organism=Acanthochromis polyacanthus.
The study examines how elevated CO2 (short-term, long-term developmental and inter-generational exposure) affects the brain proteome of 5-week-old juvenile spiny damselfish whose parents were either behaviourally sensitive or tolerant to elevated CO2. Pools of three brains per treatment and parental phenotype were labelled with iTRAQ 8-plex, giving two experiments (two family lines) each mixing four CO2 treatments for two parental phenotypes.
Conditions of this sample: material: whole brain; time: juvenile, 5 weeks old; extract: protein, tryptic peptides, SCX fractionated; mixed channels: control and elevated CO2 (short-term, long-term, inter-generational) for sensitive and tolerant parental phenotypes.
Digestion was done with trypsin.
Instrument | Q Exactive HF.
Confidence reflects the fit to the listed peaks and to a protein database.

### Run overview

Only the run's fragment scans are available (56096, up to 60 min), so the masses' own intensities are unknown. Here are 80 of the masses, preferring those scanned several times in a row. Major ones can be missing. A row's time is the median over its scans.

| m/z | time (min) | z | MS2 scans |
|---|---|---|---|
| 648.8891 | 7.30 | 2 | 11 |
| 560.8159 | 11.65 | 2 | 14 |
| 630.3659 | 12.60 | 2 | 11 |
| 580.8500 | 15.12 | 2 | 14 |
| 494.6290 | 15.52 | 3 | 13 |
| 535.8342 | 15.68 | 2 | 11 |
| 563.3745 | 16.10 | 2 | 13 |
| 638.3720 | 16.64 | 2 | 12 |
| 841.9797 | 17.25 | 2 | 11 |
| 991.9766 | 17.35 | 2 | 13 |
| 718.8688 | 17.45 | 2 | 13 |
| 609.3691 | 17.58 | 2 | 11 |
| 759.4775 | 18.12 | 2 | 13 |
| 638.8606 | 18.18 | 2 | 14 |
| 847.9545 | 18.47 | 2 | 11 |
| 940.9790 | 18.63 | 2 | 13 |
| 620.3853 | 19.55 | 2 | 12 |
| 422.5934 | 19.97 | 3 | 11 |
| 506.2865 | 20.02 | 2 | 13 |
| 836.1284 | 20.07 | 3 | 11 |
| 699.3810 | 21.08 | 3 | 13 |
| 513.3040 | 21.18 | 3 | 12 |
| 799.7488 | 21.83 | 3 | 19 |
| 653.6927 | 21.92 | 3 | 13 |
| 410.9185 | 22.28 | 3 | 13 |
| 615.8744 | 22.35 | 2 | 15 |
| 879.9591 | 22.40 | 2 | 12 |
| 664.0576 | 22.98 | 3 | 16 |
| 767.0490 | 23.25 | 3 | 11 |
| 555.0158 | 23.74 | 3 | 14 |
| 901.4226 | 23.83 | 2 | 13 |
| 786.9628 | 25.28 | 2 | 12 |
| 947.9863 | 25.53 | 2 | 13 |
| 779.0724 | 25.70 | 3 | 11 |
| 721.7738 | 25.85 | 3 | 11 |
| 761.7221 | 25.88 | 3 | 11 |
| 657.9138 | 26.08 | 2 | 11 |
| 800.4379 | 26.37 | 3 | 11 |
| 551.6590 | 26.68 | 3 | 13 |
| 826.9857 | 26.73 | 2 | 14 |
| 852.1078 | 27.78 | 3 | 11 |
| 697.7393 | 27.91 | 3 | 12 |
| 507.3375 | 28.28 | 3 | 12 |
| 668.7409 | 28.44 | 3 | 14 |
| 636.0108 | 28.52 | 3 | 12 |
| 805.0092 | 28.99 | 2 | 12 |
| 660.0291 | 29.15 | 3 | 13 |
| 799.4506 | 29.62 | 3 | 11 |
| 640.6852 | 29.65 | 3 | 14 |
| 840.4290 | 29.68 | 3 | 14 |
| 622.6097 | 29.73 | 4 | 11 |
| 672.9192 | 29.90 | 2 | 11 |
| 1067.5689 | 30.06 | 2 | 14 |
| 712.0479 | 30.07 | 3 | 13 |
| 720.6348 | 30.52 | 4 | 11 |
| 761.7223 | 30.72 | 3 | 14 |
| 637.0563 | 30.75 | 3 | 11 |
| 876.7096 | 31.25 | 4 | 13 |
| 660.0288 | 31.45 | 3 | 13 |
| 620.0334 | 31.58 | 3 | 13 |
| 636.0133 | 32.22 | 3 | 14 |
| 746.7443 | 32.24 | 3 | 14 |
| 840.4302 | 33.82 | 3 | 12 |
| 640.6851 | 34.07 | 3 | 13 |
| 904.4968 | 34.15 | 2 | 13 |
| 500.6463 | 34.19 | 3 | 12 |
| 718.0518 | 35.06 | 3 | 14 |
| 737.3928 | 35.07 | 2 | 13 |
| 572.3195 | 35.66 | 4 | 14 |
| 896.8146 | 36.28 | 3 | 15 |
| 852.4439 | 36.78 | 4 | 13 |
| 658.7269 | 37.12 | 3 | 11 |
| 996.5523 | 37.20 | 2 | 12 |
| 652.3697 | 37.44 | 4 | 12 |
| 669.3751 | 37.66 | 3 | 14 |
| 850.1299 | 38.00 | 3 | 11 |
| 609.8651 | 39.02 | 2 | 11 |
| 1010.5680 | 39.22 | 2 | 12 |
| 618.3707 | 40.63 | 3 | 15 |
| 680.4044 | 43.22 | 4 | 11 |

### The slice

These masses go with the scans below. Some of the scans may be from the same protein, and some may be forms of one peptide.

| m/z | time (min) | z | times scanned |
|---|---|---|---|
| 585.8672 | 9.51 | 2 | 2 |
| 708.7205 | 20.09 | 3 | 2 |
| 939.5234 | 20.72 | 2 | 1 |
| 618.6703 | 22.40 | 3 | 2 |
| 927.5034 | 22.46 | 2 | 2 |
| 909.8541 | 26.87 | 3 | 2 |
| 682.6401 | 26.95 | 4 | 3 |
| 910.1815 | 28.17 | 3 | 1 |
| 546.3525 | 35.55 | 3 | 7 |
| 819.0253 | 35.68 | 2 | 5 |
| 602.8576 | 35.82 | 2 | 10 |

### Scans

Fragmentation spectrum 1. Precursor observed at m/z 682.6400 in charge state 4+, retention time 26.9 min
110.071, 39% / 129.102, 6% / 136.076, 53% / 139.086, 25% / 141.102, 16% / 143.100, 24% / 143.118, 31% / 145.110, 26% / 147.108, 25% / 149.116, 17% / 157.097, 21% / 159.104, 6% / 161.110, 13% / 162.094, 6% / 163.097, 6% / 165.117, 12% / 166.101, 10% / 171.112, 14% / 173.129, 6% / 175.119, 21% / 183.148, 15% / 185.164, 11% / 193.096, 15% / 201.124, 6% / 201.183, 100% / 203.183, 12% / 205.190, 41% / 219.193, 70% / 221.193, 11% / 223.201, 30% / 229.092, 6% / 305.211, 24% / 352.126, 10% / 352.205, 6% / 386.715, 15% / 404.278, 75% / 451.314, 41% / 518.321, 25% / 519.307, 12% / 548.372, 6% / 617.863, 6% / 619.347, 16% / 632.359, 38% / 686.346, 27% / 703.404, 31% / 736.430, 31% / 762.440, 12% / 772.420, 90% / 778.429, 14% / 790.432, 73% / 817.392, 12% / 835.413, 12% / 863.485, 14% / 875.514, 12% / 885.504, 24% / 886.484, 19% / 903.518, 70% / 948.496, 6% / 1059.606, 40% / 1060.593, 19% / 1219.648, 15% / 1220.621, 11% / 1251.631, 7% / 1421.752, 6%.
Suggested sequence: [iTRAQ8plex]-VNNASLVGIGYTQTLRPGMK[iTRAQ8plex]
Estimated confidence: secure, 99%
Source protein: Non-selective voltage-gated ion channel VDAC2 (A0A3Q1FK42)
Fragment annotation: 129.102 -> int VG-CO; 136.076 -> Y immonium; 143.118 -> int GI-CO; 157.097 -> int VG; 171.112 -> int GI; 173.129 -> int SL-CO; 201.124 -> int SL; 229.092 -> int NN; 305.211 -> intact tag; 404.278 -> b1; 451.314 -> y1; 518.321 -> b2; 617.863 -> y8²⁺; 632.359 -> b3; 703.404 -> b4; 736.430 -> y4; 762.440 -> a5; 772.420 -> b5-H2O; 778.429 -> y11²⁺; 790.432 -> b5; 863.485 -> y13²⁺; 885.504 -> b6-H2O; 886.484 -> b6-NH3; 903.518 -> b6; 1059.606 -> b8

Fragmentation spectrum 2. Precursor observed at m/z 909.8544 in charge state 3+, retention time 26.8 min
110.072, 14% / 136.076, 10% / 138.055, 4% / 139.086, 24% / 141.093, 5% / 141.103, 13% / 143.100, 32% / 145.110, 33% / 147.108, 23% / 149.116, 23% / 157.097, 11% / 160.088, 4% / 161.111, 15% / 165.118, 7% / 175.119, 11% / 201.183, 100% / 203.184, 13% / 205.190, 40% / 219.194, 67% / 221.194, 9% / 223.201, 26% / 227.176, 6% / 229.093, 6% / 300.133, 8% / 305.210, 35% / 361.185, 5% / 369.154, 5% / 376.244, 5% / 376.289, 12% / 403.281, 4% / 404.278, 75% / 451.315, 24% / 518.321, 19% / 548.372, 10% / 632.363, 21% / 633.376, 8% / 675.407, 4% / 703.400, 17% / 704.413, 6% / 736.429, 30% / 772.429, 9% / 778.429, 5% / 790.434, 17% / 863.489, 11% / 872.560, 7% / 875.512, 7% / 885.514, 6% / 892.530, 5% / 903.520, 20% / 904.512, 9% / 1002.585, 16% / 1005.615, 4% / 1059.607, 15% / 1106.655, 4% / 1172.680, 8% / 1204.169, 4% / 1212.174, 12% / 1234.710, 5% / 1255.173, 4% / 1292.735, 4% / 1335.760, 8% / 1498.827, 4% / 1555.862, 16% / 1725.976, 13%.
The same neutral mass as scan 1, in a different charge state and at about the same time. The peaks in common include scan 1's b4, b5, b6, b8, y1, y4, y11²⁺ and y13²⁺.
Suggested sequence: [iTRAQ8plex]-VNNASLVGIGYTQTLRPGMK[iTRAQ8plex]
Estimated confidence: secure, 99%
Source protein: Non-selective voltage-gated ion channel VDAC2 (A0A3Q1FK42)
Fragment annotation: 136.076 -> Y immonium; 305.210 -> intact tag; 376.289 -> a1; 404.278 -> b1; 451.315 -> y1; 518.321 -> b2; 632.363 -> b3; 675.407 -> a4; 703.400 -> b4; 736.429 -> y4; 772.429 -> b5-H2O; 778.429 -> y11²⁺; 790.434 -> b5; 863.489 -> y13²⁺; 875.512 -> y5-NH3; 885.514 -> b6-H2O; 892.530 -> y5; 903.520 -> b6; 904.512 -> y14-NH3²⁺; 1002.585 -> b7; 1005.615 -> y6; 1059.607 -> b8; 1106.655 -> y7; 1172.680 -> b9; 1234.710 -> y8; 1335.760 -> y9; 1498.827 -> y10; 1555.862 -> y11

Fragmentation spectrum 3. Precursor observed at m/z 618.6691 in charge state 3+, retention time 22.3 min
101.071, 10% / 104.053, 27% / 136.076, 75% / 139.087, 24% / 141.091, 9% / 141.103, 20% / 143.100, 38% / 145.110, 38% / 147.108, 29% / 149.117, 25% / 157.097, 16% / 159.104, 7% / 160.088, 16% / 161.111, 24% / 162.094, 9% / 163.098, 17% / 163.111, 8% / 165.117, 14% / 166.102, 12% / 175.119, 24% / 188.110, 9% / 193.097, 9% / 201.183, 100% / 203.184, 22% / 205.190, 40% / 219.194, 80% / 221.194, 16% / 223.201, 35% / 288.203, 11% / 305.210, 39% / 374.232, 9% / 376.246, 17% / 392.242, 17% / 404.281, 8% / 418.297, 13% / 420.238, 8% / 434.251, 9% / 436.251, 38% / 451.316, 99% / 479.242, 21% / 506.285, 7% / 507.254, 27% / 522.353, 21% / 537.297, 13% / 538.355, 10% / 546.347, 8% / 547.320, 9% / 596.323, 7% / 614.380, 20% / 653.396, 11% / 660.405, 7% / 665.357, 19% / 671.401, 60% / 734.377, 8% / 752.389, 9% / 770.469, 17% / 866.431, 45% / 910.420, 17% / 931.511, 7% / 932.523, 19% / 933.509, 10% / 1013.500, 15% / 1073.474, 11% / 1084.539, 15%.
Suggested sequence: [iTRAQ8plex]-MTQSNFAVGYK[iTRAQ8plex]
Estimated confidence: secure, 99%
Source protein: Non-selective voltage-gated ion channel VDAC2 (A0A3Q1FK42)
Fragment annotation: 101.071 -> Q immonium; 104.053 -> M immonium; 136.076 -> Y immonium; 305.210 -> intact tag; 436.251 -> b1; 451.316 -> y1; 537.297 -> b2; 614.380 -> y2; 665.357 -> b3; 671.401 -> y3; 734.377 -> b4-H2O; 752.389 -> b4; 770.469 -> y4; 866.431 -> b5; 1013.500 -> b6; 1084.539 -> b7

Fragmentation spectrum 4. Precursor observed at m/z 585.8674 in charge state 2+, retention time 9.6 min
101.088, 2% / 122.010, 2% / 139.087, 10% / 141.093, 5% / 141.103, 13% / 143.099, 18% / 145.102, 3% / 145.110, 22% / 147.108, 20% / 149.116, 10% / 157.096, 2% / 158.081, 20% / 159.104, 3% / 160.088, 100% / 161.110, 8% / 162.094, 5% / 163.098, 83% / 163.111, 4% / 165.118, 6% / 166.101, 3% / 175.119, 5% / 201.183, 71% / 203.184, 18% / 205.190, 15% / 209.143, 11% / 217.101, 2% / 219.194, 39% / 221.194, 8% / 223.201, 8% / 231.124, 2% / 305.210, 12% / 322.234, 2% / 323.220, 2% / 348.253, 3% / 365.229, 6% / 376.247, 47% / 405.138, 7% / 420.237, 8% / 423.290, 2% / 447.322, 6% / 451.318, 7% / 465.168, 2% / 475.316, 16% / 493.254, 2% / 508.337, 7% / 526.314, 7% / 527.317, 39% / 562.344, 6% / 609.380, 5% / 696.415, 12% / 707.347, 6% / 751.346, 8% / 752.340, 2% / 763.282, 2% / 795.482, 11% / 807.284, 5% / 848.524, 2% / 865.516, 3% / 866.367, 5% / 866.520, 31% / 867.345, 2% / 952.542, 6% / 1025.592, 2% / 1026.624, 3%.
Suggested sequence: no reliable match

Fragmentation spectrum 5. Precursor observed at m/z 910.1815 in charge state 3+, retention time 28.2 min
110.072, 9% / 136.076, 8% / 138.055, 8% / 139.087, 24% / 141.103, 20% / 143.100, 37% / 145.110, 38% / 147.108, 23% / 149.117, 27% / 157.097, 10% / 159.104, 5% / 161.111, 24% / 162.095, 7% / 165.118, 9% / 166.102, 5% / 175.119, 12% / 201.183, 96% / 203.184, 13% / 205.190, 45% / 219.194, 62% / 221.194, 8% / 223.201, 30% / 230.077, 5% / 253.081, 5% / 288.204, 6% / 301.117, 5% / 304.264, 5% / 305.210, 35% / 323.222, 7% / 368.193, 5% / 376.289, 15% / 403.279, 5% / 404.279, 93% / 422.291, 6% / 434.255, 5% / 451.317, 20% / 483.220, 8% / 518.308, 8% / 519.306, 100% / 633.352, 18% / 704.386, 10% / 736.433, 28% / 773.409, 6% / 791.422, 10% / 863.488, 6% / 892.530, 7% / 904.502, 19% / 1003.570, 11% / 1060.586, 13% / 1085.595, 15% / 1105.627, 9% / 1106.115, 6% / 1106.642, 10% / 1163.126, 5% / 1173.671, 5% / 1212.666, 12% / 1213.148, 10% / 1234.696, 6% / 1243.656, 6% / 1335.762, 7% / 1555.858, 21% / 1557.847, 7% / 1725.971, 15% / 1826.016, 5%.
Compared with scan 2, this peptide measures about 0.98 Da heavier. Recurring here: that scan's b1, y1, y4, y5, y9, y11 and y13²⁺. Shifted by that mass: that scan's b2 to 519.306, b3 to 633.352, b4 to 704.386, b5 to 791.422, b6 to 904.502.
Suggested sequence: [iTRAQ8plex]-VN[Deamidated]NASLVGIGYTQTLRPGMK[iTRAQ8plex]
Estimated confidence: probable, 95%
Source protein: Non-selective voltage-gated ion channel VDAC2 (A0A3Q1FK42)
Fragment annotation: 136.076 -> Y immonium; 305.210 -> intact tag; 376.289 -> a1; 404.279 -> b1; 451.317 -> y1; 519.306 -> b2; 633.352 -> b3; 704.386 -> b4; 736.433 -> y4; 773.409 -> b5-H2O; 791.422 -> b5; 863.488 -> y13²⁺; 892.530 -> y5; 904.502 -> b6; 1003.570 -> b7; 1060.586 -> b8; 1105.627 -> y18²⁺; 1163.126 -> y19²⁺; 1173.671 -> b9; 1212.666 -> b10-H2O; 1335.762 -> y9; 1555.858 -> y11; 1725.971 -> y13

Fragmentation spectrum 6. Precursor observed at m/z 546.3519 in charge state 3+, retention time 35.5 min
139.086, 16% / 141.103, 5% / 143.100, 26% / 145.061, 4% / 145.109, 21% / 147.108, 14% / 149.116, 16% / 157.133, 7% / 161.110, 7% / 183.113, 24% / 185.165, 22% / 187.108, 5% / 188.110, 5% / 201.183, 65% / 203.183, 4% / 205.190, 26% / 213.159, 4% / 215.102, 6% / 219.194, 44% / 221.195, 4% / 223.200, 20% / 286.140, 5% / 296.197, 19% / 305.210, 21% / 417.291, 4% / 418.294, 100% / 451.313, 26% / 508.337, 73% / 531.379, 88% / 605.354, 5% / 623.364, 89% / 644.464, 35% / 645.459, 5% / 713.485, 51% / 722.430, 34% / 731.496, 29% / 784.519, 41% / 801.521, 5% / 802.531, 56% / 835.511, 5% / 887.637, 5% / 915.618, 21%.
Suggested sequence: [iTRAQ8plex]-LILSALVDGK[iTRAQ8plex]
Estimated confidence: secure, 99%
Source protein: Non-selective voltage-gated ion channel VDAC2 (A0A3Q1FK42)
Fragment annotation: 185.165 -> int LV-CO; 187.108 -> int VD-CO; 213.159 -> int LV; 215.102 -> int VD; 305.210 -> intact tag; 418.294 -> b1; 451.313 -> y1; 508.337 -> y2; 531.379 -> b2; 605.354 -> y3-H2O; 623.364 -> y3; 644.464 -> b3; 713.485 -> b4-H2O; 722.430 -> y4; 731.496 -> b4; 784.519 -> b5-H2O; 802.531 -> b5; 835.511 -> y5; 915.618 -> b6

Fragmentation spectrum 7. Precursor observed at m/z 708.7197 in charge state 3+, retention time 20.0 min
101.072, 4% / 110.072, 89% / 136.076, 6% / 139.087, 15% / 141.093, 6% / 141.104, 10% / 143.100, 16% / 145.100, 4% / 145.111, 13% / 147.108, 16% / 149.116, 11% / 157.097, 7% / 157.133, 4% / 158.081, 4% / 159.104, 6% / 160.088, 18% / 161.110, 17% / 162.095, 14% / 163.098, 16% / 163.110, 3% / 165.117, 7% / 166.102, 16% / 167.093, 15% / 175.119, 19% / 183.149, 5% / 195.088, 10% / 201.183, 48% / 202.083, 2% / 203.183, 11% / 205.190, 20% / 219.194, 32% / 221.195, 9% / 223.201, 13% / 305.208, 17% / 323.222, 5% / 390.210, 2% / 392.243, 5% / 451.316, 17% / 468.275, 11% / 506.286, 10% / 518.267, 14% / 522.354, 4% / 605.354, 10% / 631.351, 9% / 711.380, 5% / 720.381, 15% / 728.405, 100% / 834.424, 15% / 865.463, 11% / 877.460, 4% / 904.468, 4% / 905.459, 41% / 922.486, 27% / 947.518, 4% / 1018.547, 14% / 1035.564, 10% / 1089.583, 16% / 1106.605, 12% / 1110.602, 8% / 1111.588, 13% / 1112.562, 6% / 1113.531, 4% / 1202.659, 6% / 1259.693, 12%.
Suggested sequence: [iTRAQ8plex]-SNVNGGAIAIGHPLGASGAR as its M+1 isotope
Estimated confidence: probable, 90%
Source protein: Acetyl-CoA acyltransferase 2 (A0A3Q1FJ44)
Fragment annotation: 110.072 -> H immonium; 167.093 -> int GH-CO; 175.119 -> y1; 195.088 -> int GH; 390.210 -> y4; 392.243 -> b1; 506.286 -> b2; 518.267 -> y6; 605.354 -> b3; 631.351 -> y7; 711.380 -> y8-NH3; 728.405 -> y8; 865.463 -> y9; 904.468 -> b7; 905.459 -> y10-NH3; 922.486 -> y10; 1018.547 -> y11-NH3; 1035.564 -> y11; 1089.583 -> y12-NH3; 1106.605 -> y12; 1202.659 -> y13-NH3

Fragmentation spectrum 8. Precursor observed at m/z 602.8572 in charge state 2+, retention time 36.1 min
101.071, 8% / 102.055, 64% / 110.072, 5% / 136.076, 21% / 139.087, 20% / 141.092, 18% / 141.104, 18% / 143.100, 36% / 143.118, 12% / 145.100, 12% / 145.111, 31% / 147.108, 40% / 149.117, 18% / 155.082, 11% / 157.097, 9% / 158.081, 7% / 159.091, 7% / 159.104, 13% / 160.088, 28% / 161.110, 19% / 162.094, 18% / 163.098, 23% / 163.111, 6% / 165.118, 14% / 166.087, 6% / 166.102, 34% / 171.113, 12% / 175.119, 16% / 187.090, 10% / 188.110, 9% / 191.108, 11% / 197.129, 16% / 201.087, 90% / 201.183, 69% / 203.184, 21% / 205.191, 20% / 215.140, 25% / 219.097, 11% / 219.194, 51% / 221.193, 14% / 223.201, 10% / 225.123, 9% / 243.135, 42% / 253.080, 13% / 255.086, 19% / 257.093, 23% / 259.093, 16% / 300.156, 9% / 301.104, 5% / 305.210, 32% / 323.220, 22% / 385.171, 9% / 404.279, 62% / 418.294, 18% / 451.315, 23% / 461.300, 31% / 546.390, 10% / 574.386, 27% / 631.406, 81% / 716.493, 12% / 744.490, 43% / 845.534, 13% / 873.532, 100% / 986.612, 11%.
Suggested sequence: [iTRAQ8plex]-VGLGLELEA
Estimated confidence: secure, 99%
Source protein: Non-selective voltage-gated ion channel VDAC2 (A0A3Q1FK42)
Fragment annotation: 102.055 -> E immonium; 201.087 -> y2-H2O; 219.097 -> y2; 300.156 -> int GLE; 305.210 -> intact tag; 404.279 -> b1; 461.300 -> b2; 546.390 -> a3; 574.386 -> b3; 631.406 -> b4; 716.493 -> a5; 744.490 -> b5; 845.534 -> a6; 873.532 -> b6; 986.612 -> b7

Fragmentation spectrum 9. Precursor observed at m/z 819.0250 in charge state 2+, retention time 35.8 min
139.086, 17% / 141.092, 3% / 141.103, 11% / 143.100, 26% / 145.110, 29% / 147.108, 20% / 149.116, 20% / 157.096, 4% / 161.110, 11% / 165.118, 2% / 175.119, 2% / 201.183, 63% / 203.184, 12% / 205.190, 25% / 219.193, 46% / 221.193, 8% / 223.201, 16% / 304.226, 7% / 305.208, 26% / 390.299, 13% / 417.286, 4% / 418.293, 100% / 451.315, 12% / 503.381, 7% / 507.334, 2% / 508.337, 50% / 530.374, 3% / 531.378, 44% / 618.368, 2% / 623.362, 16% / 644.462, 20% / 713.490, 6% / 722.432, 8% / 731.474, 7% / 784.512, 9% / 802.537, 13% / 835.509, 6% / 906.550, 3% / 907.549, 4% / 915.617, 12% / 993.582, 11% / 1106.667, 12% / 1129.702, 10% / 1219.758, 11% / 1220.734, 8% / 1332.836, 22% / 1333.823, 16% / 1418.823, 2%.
The same neutral mass as scan 6, at another charge and at about the same time. Shared peaks include scan 6's b3, b5, b6, y1, y2, y3, y4 and y5.
Suggested sequence: [iTRAQ8plex]-LILSALVDGK[iTRAQ8plex]
Estimated confidence: secure, 99%
Source protein: Non-selective voltage-gated ion channel VDAC2 (A0A3Q1FK42)
Fragment annotation: 305.208 -> intact tag; 390.299 -> a1; 418.293 -> b1; 451.315 -> y1; 503.381 -> a2; 508.337 -> y2; 531.378 -> b2; 623.362 -> y3; 644.462 -> b3; 722.432 -> y4; 784.512 -> b5-H2O; 802.537 -> b5; 835.509 -> y5; 906.550 -> y6; 907.549 -> y6 13C; 915.617 -> b6; 993.582 -> y7; 1106.667 -> y8; 1129.702 -> b8; 1219.758 -> y9

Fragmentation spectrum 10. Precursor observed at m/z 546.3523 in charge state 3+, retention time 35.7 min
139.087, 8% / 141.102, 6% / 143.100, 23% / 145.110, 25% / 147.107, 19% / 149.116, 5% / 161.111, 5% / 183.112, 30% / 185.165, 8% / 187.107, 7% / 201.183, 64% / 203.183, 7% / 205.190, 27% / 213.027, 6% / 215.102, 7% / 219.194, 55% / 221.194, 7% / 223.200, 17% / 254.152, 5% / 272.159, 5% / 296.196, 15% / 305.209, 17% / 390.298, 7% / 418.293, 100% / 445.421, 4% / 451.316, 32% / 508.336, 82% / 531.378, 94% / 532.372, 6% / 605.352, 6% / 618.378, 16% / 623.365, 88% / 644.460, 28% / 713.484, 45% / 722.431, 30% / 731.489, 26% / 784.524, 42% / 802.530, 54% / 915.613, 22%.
The same neutral mass as scan 9, in a different charge state and at about the same time. The peaks in common include that scan's b2, b3, b5, b6, y1, y2, y3 and y4.
Suggested sequence: [iTRAQ8plex]-LILSALVDGK[iTRAQ8plex]
Estimated confidence: secure, 99%
Source protein: Non-selective voltage-gated ion channel VDAC2 (A0A3Q1FK42)
Fragment annotation: 187.107 -> int VD-CO; 215.102 -> int VD; 272.159 -> int LSA; 305.209 -> intact tag; 390.298 -> a1; 418.293 -> b1; 451.316 -> y1; 508.336 -> y2; 531.378 -> b2; 605.352 -> y3-H2O; 623.365 -> y3; 644.460 -> b3; 713.484 -> b4-H2O; 722.431 -> y4; 731.489 -> b4; 784.524 -> b5-H2O; 802.530 -> b5; 915.613 -> b6

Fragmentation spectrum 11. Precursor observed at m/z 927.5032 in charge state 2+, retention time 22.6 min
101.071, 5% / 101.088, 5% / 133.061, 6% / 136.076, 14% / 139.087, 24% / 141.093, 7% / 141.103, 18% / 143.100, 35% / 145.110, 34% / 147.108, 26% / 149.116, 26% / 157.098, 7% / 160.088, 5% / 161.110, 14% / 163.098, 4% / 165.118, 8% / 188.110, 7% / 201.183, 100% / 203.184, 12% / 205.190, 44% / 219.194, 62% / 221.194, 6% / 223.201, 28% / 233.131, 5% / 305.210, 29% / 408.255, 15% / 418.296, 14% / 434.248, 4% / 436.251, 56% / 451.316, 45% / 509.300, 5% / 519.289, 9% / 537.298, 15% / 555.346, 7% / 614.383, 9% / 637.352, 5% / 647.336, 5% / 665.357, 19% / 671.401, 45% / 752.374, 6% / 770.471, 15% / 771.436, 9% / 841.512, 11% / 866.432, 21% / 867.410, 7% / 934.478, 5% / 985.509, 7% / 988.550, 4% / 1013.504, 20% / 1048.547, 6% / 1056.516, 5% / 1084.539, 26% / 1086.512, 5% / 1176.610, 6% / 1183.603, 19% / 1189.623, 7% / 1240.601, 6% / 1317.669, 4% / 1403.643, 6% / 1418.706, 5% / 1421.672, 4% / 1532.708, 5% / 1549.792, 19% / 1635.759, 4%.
Same neutral mass as scan 3, at another charge and at about the same time. Recurring here: that scan's b3, b5, b6, b7, y1, y2, y3 and y4.
Suggested sequence: [iTRAQ8plex]-MTQSNFAVGYK[iTRAQ8plex]
Estimated confidence: secure, 99%
Source protein: Non-selective voltage-gated ion channel VDAC2 (A0A3Q1FK42)
Fragment annotation: 101.071 -> Q immonium; 136.076 -> Y immonium; 305.210 -> intact tag; 408.255 -> a1; 436.251 -> b1; 451.316 -> y1; 509.300 -> a2; 519.289 -> b2-H2O; 537.298 -> b2; 614.383 -> y2; 665.357 -> b3; 671.401 -> y3; 770.471 -> y4; 841.512 -> y5; 866.432 -> b5; 985.509 -> a6; 1013.504 -> b6; 1084.539 -> b7; 1183.603 -> b8

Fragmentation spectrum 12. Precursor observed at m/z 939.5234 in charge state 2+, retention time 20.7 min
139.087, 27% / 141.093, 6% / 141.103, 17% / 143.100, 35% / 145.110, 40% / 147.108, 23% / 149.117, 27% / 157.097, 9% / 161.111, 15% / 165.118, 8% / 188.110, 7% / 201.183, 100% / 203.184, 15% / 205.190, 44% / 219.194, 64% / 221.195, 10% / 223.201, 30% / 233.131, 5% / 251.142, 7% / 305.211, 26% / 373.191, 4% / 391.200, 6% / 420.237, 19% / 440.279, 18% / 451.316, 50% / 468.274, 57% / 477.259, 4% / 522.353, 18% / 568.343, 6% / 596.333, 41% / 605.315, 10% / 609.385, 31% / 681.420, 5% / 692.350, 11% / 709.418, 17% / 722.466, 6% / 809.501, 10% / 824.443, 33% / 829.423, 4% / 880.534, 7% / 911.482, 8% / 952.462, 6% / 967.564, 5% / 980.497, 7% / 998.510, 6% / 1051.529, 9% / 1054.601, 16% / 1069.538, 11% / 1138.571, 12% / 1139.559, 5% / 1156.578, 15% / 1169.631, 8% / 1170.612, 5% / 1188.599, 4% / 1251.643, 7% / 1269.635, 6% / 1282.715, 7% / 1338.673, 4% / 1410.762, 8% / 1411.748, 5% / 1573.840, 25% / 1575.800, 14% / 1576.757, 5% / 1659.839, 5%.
Suggested sequence: [iTRAQ8plex]-YQLDSSASISAK[iTRAQ8plex]
Estimated confidence: secure, 99%
Source protein: Non-selective voltage-gated ion channel VDAC2 (A0A3Q1FK42)
Fragment annotation: 305.211 -> intact tag; 440.279 -> a1; 451.316 -> y1; 468.274 -> b1; 522.353 -> y2; 568.343 -> a2; 596.333 -> b2; 609.385 -> y3; 681.420 -> a3; 709.418 -> b3; 722.466 -> y4; 809.501 -> y5; 824.443 -> b4; 880.534 -> y6; 911.482 -> b5; 967.564 -> y7; 980.497 -> b6-H2O; 998.510 -> b6; 1051.529 -> b7-H2O; 1054.601 -> y8; 1069.538 -> b7; 1138.571 -> b8-H2O; 1139.559 -> b8-NH3; 1156.578 -> b8; 1169.631 -> y9; 1251.643 -> b9-H2O; 1282.715 -> y10; 1338.673 -> b10-H2O; 1410.762 -> y11

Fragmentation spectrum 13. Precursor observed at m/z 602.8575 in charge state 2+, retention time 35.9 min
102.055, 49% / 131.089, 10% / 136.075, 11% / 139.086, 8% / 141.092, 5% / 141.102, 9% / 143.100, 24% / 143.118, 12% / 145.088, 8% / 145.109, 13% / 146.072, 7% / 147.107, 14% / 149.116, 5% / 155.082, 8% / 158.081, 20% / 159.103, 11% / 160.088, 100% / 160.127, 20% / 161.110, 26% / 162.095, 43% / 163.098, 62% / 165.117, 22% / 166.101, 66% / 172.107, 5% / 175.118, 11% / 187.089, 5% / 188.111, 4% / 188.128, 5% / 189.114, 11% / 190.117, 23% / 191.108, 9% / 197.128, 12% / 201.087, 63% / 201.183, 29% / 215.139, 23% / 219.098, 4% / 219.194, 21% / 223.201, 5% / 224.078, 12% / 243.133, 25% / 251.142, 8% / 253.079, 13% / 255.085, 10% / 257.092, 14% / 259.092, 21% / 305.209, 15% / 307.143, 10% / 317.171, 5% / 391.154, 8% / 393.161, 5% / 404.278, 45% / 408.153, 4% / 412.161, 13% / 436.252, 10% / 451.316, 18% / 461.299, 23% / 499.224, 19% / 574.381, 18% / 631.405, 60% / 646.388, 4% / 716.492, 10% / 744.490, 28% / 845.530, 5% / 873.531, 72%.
The same precursor as scan 8 and at about the same time. Shared peaks include that scan's b1, b2, b3, b4, b5, b6 and y2.
Suggested sequence: [iTRAQ8plex]-VGLGLELEA
Estimated confidence: secure, 99%
Source protein: Non-selective voltage-gated ion channel VDAC2 (A0A3Q1FK42)
Fragment annotation: 102.055 -> E immonium; 201.087 -> y2-H2O; 219.098 -> y2; 305.209 -> intact tag; 404.278 -> b1; 461.299 -> b2; 574.381 -> b3; 631.405 -> b4; 716.492 -> a5; 744.490 -> b5; 845.530 -> a6; 873.531 -> b6

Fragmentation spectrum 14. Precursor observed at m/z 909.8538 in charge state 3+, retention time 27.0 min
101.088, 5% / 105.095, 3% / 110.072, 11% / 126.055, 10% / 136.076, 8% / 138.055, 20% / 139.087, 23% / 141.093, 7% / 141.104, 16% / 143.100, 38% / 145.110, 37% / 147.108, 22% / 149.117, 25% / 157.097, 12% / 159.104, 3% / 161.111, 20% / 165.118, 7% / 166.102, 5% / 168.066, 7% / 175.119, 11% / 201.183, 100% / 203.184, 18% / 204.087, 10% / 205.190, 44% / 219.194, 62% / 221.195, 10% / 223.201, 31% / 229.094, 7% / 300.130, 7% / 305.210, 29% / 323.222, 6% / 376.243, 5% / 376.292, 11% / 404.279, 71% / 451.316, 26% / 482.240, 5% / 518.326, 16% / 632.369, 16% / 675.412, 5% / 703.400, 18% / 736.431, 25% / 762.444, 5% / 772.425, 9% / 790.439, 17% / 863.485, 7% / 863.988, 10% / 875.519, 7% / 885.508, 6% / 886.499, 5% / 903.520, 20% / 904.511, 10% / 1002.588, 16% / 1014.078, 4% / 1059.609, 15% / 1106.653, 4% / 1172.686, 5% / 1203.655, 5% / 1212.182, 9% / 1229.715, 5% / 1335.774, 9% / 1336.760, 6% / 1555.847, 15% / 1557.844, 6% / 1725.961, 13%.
The same precursor as scan 2 and at about the same time. The peaks in common include scan 2's b8, b9, y1, y4, y7, y9, y11 and y13²⁺.
Suggested sequence: [iTRAQ8plex]-VNNASLVGIGYTQTLRPGMK[iTRAQ8plex]
Estimated confidence: secure, 99%
Source protein: Non-selective voltage-gated ion channel VDAC2 (A0A3Q1FK42)
Fragment annotation: 136.076 -> Y immonium; 300.130 -> int NNA; 305.210 -> intact tag; 376.292 -> a1; 404.279 -> b1; 451.316 -> y1; 518.326 -> b2; 632.369 -> b3; 675.412 -> a4; 703.400 -> b4; 736.431 -> y4; 762.444 -> a5; 772.425 -> b5-H2O; 790.439 -> b5; 863.485 -> y13²⁺; 863.988 -> y13²⁺ 13C; 875.519 -> y5-NH3; 885.508 -> b6-H2O; 886.499 -> b6-NH3; 903.520 -> b6; 904.511 -> y14-NH3²⁺; 1002.588 -> b7; 1059.609 -> b8; 1106.653 -> y7; 1172.686 -> b9; 1229.715 -> b10; 1335.774 -> y9; 1555.847 -> y11; 1725.961 -> y13

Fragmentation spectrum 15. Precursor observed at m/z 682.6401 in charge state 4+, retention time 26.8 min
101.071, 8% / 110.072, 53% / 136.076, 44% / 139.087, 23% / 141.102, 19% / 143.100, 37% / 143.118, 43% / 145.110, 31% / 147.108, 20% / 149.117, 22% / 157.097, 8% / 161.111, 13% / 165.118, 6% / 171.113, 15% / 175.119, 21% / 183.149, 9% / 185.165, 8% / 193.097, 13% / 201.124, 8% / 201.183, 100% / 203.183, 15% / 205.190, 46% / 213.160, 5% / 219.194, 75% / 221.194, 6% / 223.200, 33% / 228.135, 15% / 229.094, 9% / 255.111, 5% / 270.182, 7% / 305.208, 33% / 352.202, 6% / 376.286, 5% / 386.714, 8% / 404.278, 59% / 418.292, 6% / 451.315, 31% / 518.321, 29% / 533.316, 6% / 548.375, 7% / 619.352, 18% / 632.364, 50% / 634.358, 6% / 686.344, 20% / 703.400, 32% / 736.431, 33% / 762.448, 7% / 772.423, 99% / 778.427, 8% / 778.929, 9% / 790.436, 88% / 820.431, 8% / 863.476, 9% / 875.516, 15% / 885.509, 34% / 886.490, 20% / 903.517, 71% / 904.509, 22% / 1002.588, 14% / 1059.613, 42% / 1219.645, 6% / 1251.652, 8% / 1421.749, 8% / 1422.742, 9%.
The same precursor as scan 1 and at about the same time. Shared peaks include that scan's b4, b5, b6, b8, y1, y4, y11²⁺ and y13²⁺.
Suggested sequence: [iTRAQ8plex]-VNNASLVGIGYTQTLRPGMK[iTRAQ8plex]
Estimated confidence: secure, 99%
Source protein: Non-selective voltage-gated ion channel VDAC2 (A0A3Q1FK42)
Fragment annotation: 101.071 -> Q immonium; 136.076 -> Y immonium; 143.118 -> int GI-CO; 157.097 -> int VG; 171.113 -> int GI; 185.165 -> int LV-CO; 201.124 -> int SL; 213.160 -> int LV; 228.135 -> int GIG; 229.094 -> int NN; 270.182 -> int LVG; 376.286 -> a1; 404.278 -> b1; 451.315 -> y1; 518.321 -> b2; 632.364 -> b3; 703.400 -> b4; 736.431 -> y4; 772.423 -> b5-H2O; 778.427 -> y11²⁺; 778.929 -> y11²⁺ 13C; 790.436 -> b5; 863.476 -> y13²⁺; 875.516 -> a6; 885.509 -> b6-H2O; 886.490 -> b6-NH3; 903.517 -> b6; 904.509 -> y14-NH3²⁺; 1002.588 -> b7; 1059.613 -> b8

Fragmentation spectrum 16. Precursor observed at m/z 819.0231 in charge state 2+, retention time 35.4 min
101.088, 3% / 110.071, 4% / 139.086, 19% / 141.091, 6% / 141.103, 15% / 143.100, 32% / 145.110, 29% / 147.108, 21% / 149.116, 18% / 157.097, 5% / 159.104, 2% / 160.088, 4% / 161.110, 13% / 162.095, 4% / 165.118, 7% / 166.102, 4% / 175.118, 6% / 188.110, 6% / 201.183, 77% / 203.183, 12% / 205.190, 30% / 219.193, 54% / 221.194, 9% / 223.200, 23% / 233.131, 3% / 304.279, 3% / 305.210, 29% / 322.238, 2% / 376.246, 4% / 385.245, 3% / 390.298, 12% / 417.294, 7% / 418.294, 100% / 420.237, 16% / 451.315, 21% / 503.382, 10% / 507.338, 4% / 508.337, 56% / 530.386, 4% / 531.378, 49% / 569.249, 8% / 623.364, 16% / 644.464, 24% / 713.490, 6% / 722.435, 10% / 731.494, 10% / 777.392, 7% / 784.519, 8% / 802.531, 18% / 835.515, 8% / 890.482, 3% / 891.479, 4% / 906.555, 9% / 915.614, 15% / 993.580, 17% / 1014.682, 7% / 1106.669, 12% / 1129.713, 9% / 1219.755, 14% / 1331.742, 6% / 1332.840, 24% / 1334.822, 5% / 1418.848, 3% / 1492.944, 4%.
Same neutral mass as scan 6, in a different charge state and at about the same time. Shared peaks include scan 6's b4, b5, b6, y1, y2, y3, y4 and y5.
Suggested sequence: [iTRAQ8plex]-LILSALVDGK[iTRAQ8plex]
Estimated confidence: secure, 99%
Source protein: Non-selective voltage-gated ion channel VDAC2 (A0A3Q1FK42)
Fragment annotation: 305.210 -> intact tag; 385.245 -> int ILSA; 390.298 -> a1; 418.294 -> b1; 451.315 -> y1; 503.382 -> a2; 508.337 -> y2; 531.378 -> b2; 623.364 -> y3; 644.464 -> b3; 713.490 -> b4-H2O; 722.435 -> y4; 731.494 -> b4; 784.519 -> b5-H2O; 802.531 -> b5; 835.515 -> y5; 906.555 -> y6; 915.614 -> b6; 993.580 -> y7; 1014.682 -> b7; 1106.669 -> y8; 1129.713 -> b8; 1219.755 -> y9

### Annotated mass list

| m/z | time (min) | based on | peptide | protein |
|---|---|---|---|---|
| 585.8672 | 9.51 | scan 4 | unknown | - |
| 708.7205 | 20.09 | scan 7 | [iTRAQ8plex]-SNVNGGAIAIGHPLGASGAR as its M+1 isotope | Acetyl-CoA acyltransferase 2 (A0A3Q1FJ44) |
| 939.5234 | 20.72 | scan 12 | [iTRAQ8plex]-YQLDSSASISAK[iTRAQ8plex] | Non-selective voltage-gated ion channel VDAC2 (A0A3Q1FK42) |
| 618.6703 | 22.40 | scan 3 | [iTRAQ8plex]-MTQSNFAVGYK[iTRAQ8plex] | Non-selective voltage-gated ion channel VDAC2 (A0A3Q1FK42) |
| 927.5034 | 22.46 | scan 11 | [iTRAQ8plex]-MTQSNFAVGYK[iTRAQ8plex] | Non-selective voltage-gated ion channel VDAC2 (A0A3Q1FK42) |
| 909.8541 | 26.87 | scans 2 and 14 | [iTRAQ8plex]-VNNASLVGIGYTQTLRPGMK[iTRAQ8plex] | Non-selective voltage-gated ion channel VDAC2 (A0A3Q1FK42) |
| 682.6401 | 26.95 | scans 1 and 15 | [iTRAQ8plex]-VNNASLVGIGYTQTLRPGMK[iTRAQ8plex] | Non-selective voltage-gated ion channel VDAC2 (A0A3Q1FK42) |
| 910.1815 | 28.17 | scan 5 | [iTRAQ8plex]-VN[Deamidated]NASLVGIGYTQTLRPGMK[iTRAQ8plex] | Non-selective voltage-gated ion channel VDAC2 (A0A3Q1FK42) |
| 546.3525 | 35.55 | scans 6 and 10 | [iTRAQ8plex]-LILSALVDGK[iTRAQ8plex] | Non-selective voltage-gated ion channel VDAC2 (A0A3Q1FK42) |
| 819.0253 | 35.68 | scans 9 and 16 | [iTRAQ8plex]-LILSALVDGK[iTRAQ8plex] | Non-selective voltage-gated ion channel VDAC2 (A0A3Q1FK42) |
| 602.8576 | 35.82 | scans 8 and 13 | [iTRAQ8plex]-VGLGLELEA | Non-selective voltage-gated ion channel VDAC2 (A0A3Q1FK42) |

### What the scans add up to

- Scans 1, 2, 3, 5, 6, 8, 9, 10, 11, 12, 13, 14, 15 and 16: 5 peptides of Non-selective voltage-gated ion channel VDAC2 (A0A3Q1FK42). These scans cover residues 164-174, 225-266 and 275-283 of its 283 residues.